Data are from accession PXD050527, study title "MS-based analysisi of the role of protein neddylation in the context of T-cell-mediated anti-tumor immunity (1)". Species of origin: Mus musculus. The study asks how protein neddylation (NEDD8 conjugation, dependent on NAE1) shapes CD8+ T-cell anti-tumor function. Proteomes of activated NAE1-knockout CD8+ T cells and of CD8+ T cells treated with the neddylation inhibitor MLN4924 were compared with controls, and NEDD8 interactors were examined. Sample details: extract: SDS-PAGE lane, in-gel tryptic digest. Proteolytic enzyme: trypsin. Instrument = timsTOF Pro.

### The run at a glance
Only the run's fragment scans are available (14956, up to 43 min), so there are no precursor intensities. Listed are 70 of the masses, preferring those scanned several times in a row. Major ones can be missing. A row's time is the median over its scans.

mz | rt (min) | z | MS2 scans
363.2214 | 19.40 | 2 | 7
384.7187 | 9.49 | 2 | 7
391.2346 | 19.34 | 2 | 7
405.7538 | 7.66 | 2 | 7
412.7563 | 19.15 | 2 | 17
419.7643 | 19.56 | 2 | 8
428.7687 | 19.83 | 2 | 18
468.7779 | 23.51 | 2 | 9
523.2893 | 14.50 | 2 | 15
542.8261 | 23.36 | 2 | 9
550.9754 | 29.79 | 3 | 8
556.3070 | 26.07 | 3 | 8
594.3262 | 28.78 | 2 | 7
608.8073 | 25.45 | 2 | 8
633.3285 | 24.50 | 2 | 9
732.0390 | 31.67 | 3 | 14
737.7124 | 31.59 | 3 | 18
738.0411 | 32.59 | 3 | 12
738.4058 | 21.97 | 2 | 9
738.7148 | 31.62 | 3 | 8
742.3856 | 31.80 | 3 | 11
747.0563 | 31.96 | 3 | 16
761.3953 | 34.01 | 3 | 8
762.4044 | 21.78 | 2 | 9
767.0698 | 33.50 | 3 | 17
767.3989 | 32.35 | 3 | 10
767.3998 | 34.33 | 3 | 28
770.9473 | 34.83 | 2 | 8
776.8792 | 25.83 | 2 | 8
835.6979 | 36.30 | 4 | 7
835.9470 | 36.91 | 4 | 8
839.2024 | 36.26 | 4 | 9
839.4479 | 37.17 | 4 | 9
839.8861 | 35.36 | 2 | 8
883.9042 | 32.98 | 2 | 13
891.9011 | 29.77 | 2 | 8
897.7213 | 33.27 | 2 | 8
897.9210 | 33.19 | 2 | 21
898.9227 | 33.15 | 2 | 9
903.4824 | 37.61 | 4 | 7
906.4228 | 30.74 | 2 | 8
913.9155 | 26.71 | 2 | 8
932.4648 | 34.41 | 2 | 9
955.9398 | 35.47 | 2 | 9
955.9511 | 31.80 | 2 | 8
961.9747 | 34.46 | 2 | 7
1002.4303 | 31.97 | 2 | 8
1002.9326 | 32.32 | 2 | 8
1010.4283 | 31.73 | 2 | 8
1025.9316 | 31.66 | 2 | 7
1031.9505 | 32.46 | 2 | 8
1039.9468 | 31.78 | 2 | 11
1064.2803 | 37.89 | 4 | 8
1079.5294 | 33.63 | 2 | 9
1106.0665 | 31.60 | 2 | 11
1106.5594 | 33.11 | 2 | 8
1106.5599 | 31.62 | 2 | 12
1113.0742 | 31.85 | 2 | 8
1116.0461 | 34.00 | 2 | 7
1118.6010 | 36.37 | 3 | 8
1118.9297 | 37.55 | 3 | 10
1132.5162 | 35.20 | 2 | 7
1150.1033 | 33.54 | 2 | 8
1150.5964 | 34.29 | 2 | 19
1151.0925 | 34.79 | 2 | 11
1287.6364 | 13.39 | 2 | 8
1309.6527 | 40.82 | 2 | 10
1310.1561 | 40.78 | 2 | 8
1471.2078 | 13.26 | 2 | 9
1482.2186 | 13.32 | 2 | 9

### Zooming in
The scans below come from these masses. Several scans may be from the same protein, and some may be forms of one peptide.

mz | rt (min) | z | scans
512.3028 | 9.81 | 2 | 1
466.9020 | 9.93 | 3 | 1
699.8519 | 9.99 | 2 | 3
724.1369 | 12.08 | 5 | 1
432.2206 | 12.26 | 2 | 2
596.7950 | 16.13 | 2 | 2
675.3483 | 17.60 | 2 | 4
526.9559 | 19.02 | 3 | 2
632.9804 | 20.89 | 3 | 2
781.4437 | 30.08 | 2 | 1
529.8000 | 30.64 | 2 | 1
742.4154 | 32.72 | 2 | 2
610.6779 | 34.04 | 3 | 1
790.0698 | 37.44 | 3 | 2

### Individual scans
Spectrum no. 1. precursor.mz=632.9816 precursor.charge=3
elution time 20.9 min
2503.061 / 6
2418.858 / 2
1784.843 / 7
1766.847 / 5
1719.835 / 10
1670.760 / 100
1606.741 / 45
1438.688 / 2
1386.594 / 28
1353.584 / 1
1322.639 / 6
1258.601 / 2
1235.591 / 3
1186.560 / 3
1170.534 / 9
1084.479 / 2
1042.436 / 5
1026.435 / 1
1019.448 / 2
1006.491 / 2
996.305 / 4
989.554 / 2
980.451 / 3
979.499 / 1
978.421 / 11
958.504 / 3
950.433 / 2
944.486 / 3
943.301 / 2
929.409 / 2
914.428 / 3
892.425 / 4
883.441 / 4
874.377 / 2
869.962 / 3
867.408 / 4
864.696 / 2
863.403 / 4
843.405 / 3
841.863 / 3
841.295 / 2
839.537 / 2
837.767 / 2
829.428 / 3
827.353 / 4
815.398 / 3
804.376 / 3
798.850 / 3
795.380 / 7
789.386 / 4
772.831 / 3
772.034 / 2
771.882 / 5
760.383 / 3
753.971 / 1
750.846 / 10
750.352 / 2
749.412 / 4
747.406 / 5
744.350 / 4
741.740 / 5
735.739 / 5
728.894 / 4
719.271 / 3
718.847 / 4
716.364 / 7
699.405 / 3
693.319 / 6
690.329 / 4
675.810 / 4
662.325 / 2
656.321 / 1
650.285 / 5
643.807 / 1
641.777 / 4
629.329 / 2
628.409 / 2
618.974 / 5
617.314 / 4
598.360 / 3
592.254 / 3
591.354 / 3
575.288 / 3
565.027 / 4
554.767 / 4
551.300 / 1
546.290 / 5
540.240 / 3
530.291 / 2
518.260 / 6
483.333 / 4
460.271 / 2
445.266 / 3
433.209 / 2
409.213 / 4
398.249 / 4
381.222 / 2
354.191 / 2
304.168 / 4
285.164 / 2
Peptide: LIGNLSEKDM(+15.99)SM(+15.99)LEER
Estimated confidence: 99%
Annotation: 304.168 (y2); 381.222 (b4-NH3); 398.249 (b4); 433.209 (y3); 546.290 (y4); 598.360 (b6); 629.329 (y5-CH4SO); 641.777 (y10-NH3^2+); 650.285 (y10^2+); 693.319 (y5); 716.364 (y6-CH4SO); 750.352 (y12^2+); 798.850 (y13-NH3^2+); 827.353 (y14-NH3^2+); 863.403 (y7-CH4SO); 892.425 (y15^2+); 1042.436 (y8); 1170.534 (y9); 1186.560 (b11-H2O); 1386.594 (y11); 1670.760 (y14); 1719.835 (y15-CH4SO); 1766.847 (y15-NH3)

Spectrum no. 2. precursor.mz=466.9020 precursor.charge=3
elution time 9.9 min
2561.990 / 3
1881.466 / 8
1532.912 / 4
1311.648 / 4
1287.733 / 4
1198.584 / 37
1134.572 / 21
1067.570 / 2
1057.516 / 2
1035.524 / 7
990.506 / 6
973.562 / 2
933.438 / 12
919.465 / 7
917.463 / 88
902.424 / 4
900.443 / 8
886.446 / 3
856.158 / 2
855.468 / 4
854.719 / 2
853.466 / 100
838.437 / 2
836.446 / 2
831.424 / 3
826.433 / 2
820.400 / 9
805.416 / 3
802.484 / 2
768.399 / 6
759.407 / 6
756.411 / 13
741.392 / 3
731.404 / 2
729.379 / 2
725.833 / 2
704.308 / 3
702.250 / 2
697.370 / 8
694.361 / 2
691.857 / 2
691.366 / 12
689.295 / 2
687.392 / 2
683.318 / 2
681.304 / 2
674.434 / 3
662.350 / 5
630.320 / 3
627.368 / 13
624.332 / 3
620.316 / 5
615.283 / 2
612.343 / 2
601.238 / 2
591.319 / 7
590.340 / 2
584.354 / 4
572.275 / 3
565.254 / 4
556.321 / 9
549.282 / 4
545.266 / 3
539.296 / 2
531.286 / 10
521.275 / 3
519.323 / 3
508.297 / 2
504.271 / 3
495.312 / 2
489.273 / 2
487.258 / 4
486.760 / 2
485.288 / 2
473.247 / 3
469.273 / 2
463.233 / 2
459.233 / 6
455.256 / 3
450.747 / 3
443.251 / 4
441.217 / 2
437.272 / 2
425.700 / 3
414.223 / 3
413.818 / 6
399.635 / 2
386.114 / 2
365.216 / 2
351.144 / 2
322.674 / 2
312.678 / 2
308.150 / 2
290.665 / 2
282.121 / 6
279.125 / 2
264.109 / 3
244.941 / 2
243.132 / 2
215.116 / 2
Peptide: SLSGHPEAAQM(+15.99)VR
Estimated confidence: 99%
Annotation: 264.109 (int. SGH-H2O); 282.121 (int. SGH); 425.700 (b9^2+); 459.233 (y8^2+); 485.288 (y4-CH4SO); 549.282 (y4); 556.321 (y5-CH4SO); 620.316 (y5); 691.366 (y6); 820.400 (y7); 917.463 (y8); 1134.572 (y11-CH4SO); 1198.584 (y11); 1311.648 (y12)

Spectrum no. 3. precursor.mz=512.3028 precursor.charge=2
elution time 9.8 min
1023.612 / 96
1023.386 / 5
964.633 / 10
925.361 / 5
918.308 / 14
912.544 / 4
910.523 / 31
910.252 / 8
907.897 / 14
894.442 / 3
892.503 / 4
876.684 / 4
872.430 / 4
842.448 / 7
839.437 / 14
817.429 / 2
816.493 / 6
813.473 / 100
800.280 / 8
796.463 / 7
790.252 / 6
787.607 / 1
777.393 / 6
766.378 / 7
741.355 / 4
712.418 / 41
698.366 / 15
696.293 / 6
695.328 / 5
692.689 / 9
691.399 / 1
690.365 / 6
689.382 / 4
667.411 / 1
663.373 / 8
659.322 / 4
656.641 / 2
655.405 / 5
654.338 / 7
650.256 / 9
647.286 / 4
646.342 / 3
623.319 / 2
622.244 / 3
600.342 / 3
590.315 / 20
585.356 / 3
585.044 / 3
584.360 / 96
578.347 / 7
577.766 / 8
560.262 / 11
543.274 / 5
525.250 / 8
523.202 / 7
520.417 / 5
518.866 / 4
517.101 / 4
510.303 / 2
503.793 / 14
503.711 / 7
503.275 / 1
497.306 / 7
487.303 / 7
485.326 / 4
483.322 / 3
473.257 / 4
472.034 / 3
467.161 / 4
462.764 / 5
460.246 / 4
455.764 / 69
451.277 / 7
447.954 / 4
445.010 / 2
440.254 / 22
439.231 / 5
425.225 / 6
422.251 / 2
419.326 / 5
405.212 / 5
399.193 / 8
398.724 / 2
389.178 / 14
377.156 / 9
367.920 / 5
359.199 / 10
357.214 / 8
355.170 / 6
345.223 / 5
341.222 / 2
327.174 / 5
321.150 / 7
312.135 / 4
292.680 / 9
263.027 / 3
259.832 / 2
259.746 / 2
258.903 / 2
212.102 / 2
Peptide: LPTGAPKPSR
Estimated confidence: 99%
Annotation: 292.680 (y5^2+); 398.724 (y8-NH3^2+); 422.251 (b5-H2O); 440.254 (b5); 455.764 (y9^2+); 487.303 (y4); 503.793 (parent-NH3^2+); 584.360 (y5); 655.405 (y6); 712.418 (y7); 813.473 (y8); 892.503 (y9-H2O); 910.523 (y9); 1023.612 (parent)

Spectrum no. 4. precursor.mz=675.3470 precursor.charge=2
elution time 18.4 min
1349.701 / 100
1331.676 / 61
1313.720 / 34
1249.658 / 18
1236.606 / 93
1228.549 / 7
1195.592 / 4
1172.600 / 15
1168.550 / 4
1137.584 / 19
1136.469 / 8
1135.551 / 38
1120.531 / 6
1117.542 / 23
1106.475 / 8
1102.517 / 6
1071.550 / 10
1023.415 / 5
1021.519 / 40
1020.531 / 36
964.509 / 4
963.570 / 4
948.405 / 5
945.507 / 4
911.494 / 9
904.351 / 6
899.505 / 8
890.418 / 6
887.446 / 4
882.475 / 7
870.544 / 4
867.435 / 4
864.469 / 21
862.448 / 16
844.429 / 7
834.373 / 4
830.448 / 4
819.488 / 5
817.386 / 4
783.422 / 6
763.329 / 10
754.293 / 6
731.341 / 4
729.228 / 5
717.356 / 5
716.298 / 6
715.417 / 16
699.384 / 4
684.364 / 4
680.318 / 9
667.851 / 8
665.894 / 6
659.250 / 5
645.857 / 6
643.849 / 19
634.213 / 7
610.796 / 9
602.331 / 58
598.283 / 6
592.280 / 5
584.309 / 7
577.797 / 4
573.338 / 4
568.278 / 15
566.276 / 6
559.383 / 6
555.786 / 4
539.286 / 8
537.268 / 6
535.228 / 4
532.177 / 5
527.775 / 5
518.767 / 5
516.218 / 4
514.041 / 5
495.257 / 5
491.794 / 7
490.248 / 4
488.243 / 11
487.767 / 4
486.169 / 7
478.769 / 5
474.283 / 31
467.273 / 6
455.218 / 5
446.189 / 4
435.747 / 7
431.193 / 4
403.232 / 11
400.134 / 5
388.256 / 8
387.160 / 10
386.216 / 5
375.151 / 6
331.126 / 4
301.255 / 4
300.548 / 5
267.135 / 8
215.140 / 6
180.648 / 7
Peptide: ITDGTM(+15.99)LQAVER
Estimated confidence: 99%
Annotation: 215.140 (b2); 403.232 (y3); 488.243 (b5); 568.278 (y10^2+); 584.309 (y5-H2O); 602.331 (y5); 684.364 (b7-CH4SO); 715.417 (y6); 844.429 (y7-H2O); 862.448 (y7); 899.505 (y8-CH4SO); 945.507 (y8-H2O); 1020.531 (y9); 1071.550 (y10-CH4SO); 1117.542 (y10-H2O); 1135.551 (y10); 1172.600 (y11-CH4SO); 1236.606 (y11)

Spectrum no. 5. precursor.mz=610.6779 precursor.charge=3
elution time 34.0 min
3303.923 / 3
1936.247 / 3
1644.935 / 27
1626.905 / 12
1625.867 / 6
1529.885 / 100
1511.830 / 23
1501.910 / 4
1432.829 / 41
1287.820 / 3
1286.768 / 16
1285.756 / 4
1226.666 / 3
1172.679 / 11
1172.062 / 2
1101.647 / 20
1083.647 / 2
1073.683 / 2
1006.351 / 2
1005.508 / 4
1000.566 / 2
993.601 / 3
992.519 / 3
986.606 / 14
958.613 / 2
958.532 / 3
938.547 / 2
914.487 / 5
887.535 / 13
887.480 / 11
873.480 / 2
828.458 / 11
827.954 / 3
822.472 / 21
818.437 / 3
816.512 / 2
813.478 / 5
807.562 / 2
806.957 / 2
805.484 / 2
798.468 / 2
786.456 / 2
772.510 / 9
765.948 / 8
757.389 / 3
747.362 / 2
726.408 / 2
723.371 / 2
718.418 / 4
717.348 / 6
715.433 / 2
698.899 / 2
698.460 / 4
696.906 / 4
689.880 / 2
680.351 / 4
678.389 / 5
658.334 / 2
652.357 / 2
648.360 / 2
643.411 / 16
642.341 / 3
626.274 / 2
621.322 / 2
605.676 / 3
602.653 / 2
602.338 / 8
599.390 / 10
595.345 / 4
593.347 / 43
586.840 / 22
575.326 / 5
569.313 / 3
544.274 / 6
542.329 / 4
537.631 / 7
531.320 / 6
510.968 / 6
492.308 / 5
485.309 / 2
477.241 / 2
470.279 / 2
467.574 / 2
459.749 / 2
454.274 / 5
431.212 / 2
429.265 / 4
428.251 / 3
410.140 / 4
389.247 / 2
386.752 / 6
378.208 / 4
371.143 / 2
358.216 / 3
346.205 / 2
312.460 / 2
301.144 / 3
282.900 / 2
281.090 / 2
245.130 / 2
Peptide: SVNPFLADVDKLKLDR
Estimated confidence: 99%
Annotation: 245.130 (int. PF); 358.216 (int. PFL); 386.752 (y6^2+); 485.309 (int. DKLK); 531.320 (y4); 586.840 (y10^2+); 772.510 (y6); 822.472 (y14^2+); 828.458 (b15^2+); 887.535 (y7); 986.606 (y8); 1101.647 (y9); 1172.679 (y10); 1285.756 (y11); 1432.829 (y12); 1529.885 (y13); 1626.905 (y14-NH3)

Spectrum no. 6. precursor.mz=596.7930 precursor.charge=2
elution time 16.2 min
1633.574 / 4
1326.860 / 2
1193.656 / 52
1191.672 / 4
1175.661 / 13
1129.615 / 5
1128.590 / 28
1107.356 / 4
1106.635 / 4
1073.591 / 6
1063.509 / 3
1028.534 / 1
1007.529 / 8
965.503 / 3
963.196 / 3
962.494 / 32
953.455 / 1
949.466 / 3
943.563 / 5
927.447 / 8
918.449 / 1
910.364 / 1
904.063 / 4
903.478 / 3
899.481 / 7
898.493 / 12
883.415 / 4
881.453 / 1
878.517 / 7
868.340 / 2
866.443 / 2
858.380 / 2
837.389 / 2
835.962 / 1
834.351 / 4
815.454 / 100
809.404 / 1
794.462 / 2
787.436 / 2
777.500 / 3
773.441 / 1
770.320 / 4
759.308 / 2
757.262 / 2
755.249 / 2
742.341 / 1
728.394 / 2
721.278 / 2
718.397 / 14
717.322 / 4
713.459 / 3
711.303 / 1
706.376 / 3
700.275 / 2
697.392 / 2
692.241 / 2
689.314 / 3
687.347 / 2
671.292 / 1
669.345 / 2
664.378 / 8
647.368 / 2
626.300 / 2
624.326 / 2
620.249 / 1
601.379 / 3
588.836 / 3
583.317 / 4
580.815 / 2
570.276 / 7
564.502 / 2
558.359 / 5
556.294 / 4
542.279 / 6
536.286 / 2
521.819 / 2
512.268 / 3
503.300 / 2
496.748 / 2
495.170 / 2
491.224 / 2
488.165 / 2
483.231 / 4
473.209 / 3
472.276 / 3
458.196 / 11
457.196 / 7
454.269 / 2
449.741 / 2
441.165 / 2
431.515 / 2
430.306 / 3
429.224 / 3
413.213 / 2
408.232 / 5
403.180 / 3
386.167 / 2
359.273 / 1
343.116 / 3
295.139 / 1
Peptide: TEM(+15.99)PC(+57.02)QALVK
Estimated confidence: 99%
Annotation: 359.273 (y3); 408.232 (y7^2+); 430.306 (y4); 558.359 (y5); 570.276 (int. PC(+57.02)QAL); 669.345 (int. PC(+57.02)QALV); 718.397 (y6); 770.320 (b7-CH4SO); 815.454 (y7); 898.493 (y8-CH4SO); 962.494 (y8)

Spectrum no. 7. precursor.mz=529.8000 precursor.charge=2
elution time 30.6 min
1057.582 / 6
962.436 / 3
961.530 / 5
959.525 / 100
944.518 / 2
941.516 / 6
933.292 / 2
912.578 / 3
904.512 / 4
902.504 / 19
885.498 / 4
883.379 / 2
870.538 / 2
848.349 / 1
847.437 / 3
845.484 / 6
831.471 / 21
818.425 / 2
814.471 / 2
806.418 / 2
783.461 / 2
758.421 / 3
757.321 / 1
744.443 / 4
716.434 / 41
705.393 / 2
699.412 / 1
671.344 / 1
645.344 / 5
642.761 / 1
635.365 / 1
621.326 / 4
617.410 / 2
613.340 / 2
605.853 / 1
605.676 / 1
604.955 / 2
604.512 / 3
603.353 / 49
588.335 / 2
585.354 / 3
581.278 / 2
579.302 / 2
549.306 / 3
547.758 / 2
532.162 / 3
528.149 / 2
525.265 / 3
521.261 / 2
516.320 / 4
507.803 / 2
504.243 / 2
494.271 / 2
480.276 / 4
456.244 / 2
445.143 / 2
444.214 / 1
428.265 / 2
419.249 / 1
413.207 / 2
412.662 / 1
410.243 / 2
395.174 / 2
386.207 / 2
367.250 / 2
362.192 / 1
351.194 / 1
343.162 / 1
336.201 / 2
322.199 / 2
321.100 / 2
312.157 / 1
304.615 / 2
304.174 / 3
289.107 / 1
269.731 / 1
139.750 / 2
Peptide: VGADLSLLDR
Estimated confidence: 99%
Annotation: 343.162 (b4); 386.207 (y3-NH3); 456.244 (b5); 480.276 (y9^2+); 516.320 (y4); 525.265 (b6-H2O); 603.353 (y5); 699.412 (y6-NH3); 716.434 (y6); 831.471 (y7); 902.504 (y8); 941.516 (y9-H2O); 959.525 (y9)

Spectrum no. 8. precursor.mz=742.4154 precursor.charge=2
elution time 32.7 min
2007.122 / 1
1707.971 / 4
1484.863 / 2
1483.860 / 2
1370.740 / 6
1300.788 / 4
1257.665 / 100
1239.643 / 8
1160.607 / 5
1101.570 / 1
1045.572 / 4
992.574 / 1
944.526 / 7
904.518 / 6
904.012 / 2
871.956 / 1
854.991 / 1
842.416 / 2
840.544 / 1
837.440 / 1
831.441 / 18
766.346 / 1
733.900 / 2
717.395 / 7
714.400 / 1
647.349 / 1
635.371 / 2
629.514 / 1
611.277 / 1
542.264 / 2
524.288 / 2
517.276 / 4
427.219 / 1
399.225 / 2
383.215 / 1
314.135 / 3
Peptide: LLPDTINSINLDR
Estimated confidence: 99%
Annotation: 314.135 (int. PDT); 517.276 (y4); 717.395 (y6); 733.900 (parent-NH3^2+); 831.441 (y7); 837.440 (b8-NH3); 944.526 (y8); 1045.572 (y9); 1160.607 (y10); 1239.643 (y11-H2O); 1257.665 (y11); 1370.740 (y12)

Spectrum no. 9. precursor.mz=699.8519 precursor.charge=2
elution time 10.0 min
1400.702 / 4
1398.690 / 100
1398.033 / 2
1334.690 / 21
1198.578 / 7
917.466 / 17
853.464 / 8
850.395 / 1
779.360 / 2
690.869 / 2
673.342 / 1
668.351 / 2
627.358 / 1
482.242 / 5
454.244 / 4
Peptide: SLSGHPEAAQM(+15.99)VR
Estimated confidence: 90%
Annotation: 454.244 (a5); 482.242 (b5); 779.360 (b8); 850.395 (b9); 853.464 (y8-CH4SO); 917.466 (y8); 1198.578 (y11); 1398.690 (parent)

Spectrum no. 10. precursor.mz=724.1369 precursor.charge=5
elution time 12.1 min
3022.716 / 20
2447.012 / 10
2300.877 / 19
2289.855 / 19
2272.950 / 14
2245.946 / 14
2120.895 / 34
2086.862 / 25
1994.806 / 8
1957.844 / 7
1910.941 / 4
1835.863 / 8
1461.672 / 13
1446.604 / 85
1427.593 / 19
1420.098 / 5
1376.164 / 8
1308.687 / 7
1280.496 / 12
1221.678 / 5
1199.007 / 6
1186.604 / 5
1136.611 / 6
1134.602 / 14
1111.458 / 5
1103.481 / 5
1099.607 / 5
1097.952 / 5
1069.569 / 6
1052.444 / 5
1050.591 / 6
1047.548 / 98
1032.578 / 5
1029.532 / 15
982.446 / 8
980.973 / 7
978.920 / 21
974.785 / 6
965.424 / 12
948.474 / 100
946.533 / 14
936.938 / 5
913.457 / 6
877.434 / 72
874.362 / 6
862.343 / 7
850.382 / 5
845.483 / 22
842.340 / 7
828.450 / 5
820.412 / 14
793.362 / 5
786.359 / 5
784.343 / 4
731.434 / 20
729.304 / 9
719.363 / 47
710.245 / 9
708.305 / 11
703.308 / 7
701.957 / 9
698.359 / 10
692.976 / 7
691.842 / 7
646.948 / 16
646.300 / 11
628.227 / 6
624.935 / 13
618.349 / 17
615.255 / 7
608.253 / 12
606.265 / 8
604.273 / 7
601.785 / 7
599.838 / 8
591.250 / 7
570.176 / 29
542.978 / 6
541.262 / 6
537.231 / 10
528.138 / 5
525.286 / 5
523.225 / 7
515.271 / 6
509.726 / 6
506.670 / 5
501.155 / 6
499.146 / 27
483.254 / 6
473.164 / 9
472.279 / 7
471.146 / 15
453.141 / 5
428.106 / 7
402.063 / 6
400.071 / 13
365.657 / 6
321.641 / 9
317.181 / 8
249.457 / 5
Peptide: EQHQHSDLDSNQTHSAGTM(+15.99)TSSSSTTNIDDLKK
Estimated confidence: 90%
Annotation: 321.641 (b5-H2O^2+); 523.225 (b4); 618.349 (y5); 624.935 (b17^3+); 698.359 (y13^2+); 729.304 (b6-H2O); 731.434 (y6); 828.450 (y7-NH3); 845.483 (y7); 862.343 (b7); 936.938 (y18^2+); 946.533 (y8); 978.920 (b18-NH3^2+); 1047.548 (y9); 1052.444 (b19-NH3^2+); 1111.458 (b20^2+); 1134.602 (y10); 1308.687 (y12); 2120.895 (b19)

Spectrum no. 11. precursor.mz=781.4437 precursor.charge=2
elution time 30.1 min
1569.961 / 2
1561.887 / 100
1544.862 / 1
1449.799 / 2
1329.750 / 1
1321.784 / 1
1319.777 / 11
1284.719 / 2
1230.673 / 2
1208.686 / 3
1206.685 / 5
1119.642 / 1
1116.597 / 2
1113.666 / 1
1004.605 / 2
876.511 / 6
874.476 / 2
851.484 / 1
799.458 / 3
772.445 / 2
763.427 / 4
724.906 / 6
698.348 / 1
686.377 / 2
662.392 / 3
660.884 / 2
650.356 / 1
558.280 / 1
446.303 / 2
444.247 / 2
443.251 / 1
Peptide: IEISDKITSELVSK
Estimated confidence: 90%
Annotation: 443.251 (b4); 446.303 (y4); 558.280 (b5); 686.377 (b6); 724.906 (y13^2+); 763.427 (y7); 772.445 (parent-H2O^2+); 799.458 (b7); 876.511 (y8); 1004.605 (y9); 1116.597 (b10); 1119.642 (y10); 1206.685 (y11); 1319.777 (y12); 1561.887 (parent)

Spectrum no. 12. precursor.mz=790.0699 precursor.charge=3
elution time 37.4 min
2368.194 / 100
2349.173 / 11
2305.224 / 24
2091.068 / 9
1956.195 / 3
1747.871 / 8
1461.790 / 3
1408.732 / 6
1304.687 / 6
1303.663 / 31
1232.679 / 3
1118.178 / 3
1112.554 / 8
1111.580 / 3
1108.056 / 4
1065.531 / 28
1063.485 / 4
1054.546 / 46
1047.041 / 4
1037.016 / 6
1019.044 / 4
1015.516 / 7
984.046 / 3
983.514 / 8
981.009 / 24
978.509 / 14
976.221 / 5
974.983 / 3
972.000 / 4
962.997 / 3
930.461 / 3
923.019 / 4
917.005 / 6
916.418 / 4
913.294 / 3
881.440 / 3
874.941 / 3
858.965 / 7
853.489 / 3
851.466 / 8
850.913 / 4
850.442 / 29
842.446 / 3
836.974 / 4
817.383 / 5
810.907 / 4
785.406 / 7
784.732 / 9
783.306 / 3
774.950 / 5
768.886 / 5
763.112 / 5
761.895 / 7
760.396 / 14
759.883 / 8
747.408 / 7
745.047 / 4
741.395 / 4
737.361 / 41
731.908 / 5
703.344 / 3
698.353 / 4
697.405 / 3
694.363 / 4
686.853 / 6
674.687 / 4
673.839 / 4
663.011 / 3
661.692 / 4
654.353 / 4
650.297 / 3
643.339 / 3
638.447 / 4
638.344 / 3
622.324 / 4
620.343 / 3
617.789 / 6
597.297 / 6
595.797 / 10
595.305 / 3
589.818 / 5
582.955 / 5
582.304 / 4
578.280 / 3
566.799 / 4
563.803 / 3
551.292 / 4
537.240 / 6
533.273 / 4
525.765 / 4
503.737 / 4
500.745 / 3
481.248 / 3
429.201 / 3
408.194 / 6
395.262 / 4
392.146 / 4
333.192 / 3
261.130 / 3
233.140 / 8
Peptide: M(+15.99)IFEDEKPALLSQIDAEFQK
Estimated confidence: 99%
Annotation: 261.130 (b2); 408.194 (b3); 429.201 (int. IDAE); 481.248 (y8-NH3^2+); 503.737 (b8^2+); 533.273 (y9^2+); 537.240 (b4); 551.292 (y4); 589.818 (y10^2+); 595.797 (b10^2+); 622.324 (y5); 643.339 (b11-H2O^2+); 686.853 (b12-H2O^2+); 737.361 (y6); 759.883 (b13^2+); 850.442 (y7); 858.965 (y15^2+); 972.000 (y17-H2O^2+); 978.509 (y8); 981.009 (y17^2+); 1054.546 (y18^2+); 1065.531 (y9); 1303.663 (b11); 2091.068 (y18-NH3); 2368.194 (parent)

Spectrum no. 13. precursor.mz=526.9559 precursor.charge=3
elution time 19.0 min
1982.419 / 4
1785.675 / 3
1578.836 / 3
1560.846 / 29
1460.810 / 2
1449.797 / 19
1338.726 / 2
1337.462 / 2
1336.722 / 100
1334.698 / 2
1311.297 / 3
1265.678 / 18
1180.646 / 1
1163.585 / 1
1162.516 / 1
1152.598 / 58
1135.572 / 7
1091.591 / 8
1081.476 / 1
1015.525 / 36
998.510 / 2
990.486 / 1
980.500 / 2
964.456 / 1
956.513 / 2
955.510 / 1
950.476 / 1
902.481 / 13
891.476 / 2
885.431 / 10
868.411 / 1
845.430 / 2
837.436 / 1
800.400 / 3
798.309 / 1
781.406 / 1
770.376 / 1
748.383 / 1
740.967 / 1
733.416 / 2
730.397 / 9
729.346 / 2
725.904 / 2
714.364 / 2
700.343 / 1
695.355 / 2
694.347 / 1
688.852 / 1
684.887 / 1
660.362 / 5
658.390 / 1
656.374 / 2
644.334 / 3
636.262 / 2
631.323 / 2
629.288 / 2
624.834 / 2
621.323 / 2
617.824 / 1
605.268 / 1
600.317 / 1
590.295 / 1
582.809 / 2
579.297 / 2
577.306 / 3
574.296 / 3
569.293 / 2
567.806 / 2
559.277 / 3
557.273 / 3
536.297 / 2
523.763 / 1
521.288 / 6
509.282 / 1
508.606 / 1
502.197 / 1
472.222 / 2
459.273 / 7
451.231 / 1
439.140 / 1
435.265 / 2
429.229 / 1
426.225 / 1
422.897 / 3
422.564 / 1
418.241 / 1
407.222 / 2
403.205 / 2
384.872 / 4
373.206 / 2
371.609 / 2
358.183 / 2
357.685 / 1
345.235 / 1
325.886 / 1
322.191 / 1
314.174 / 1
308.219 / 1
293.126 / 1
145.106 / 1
Peptide: EIAIHIGDRDNAVR
Estimated confidence: 99%
Annotation: 314.174 (b3); 322.191 (int. AIH); 422.564 (y11^3+); 459.273 (y4); 521.288 (parent-NH3^3+); 557.273 (y5-NH3); 567.806 (y10-H2O^2+); 574.296 (y5); 617.824 (b11^2+); 624.834 (y11-NH3^2+); 644.334 (b12-H2O^2+); 660.362 (y12-NH3^2+); 694.347 (b13-NH3^2+); 730.397 (y6); 845.430 (y7); 885.431 (y8-NH3); 998.510 (y9-NH3); 1015.525 (y9); 1135.572 (y10-NH3); 1152.598 (y10); 1265.678 (y11); 1336.722 (y12); 1449.797 (y13)

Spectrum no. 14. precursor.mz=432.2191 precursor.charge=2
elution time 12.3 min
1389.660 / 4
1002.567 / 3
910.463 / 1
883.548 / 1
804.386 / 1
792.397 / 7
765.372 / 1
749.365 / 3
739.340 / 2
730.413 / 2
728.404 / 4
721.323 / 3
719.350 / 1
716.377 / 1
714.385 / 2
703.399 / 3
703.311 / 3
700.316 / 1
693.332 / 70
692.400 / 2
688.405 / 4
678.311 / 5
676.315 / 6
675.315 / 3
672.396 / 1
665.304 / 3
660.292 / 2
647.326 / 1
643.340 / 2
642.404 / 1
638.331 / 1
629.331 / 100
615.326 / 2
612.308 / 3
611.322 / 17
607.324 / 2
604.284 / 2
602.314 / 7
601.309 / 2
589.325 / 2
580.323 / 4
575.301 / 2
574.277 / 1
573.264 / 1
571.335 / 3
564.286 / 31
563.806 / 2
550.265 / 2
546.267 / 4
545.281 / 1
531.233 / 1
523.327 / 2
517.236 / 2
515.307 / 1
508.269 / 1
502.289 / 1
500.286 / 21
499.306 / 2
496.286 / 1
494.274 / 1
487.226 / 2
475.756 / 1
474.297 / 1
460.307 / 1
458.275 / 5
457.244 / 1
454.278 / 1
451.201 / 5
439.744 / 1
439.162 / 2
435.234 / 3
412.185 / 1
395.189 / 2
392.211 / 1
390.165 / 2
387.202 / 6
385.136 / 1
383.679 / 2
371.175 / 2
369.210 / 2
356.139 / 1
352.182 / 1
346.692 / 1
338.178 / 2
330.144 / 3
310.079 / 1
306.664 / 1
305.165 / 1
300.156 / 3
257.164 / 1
Peptide: AVELM(+15.99)ER
Estimated confidence: 90%
Annotation: 300.156 (b3); 387.202 (y3-CH4SO); 451.201 (y3); 500.286 (y4-CH4SO); 546.267 (y4-H2O); 564.286 (y4); 629.331 (y5-CH4SO); 675.315 (y5-H2O); 676.315 (y5-NH3); 693.332 (y5); 728.404 (y6-CH4SO); 792.397 (y6)

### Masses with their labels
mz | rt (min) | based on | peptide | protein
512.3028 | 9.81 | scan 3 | LPTGAPKPSR | Ckap5
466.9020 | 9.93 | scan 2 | SLSGHPEAAQM(+15.99)VR | Ckap5
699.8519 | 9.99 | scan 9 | SLSGHPEAAQM(+15.99)VR | Ckap5
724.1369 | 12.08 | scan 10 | EQHQHSDLDSNQTHSAGTM(+15.99)TSSSSTTNIDDLKK | Ckap5
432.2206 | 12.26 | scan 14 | AVELM(+15.99)ER | Ckap5
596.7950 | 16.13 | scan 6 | TEM(+15.99)PC(+57.02)QALVK | Ckap5
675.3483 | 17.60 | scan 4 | ITDGTM(+15.99)LQAVER | Copg2
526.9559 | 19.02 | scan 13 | EIAIHIGDRDNAVR | Ckap5
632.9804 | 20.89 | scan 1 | LIGNLSEKDM(+15.99)SM(+15.99)LEER | Ckap5
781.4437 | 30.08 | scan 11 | IEISDKITSELVSK | Ckap5
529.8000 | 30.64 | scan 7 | VGADLSLLDR | Nfkb1
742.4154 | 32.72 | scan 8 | LLPDTINSINLDR | Ckap5
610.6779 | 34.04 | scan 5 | SVNPFLADVDKLKLDR | Ckap5
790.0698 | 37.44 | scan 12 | M(+15.99)IFEDEKPALLSQIDAEFQK | Ckap5

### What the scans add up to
- Scans 1, 2, 3, 5, 6, 8, 9, 10, 11, 12, 13 and 14: 11 peptides of Cytoskeleton-associated protein 5 (Ckap5, A2AGT5). These scans cover residues 221-230, 474-489, 626-642, 792-811, 855-868, 1370-1383, 1404-1419, 1469-1481, 1719-1731 and 1990-2022 of its 2032 residues.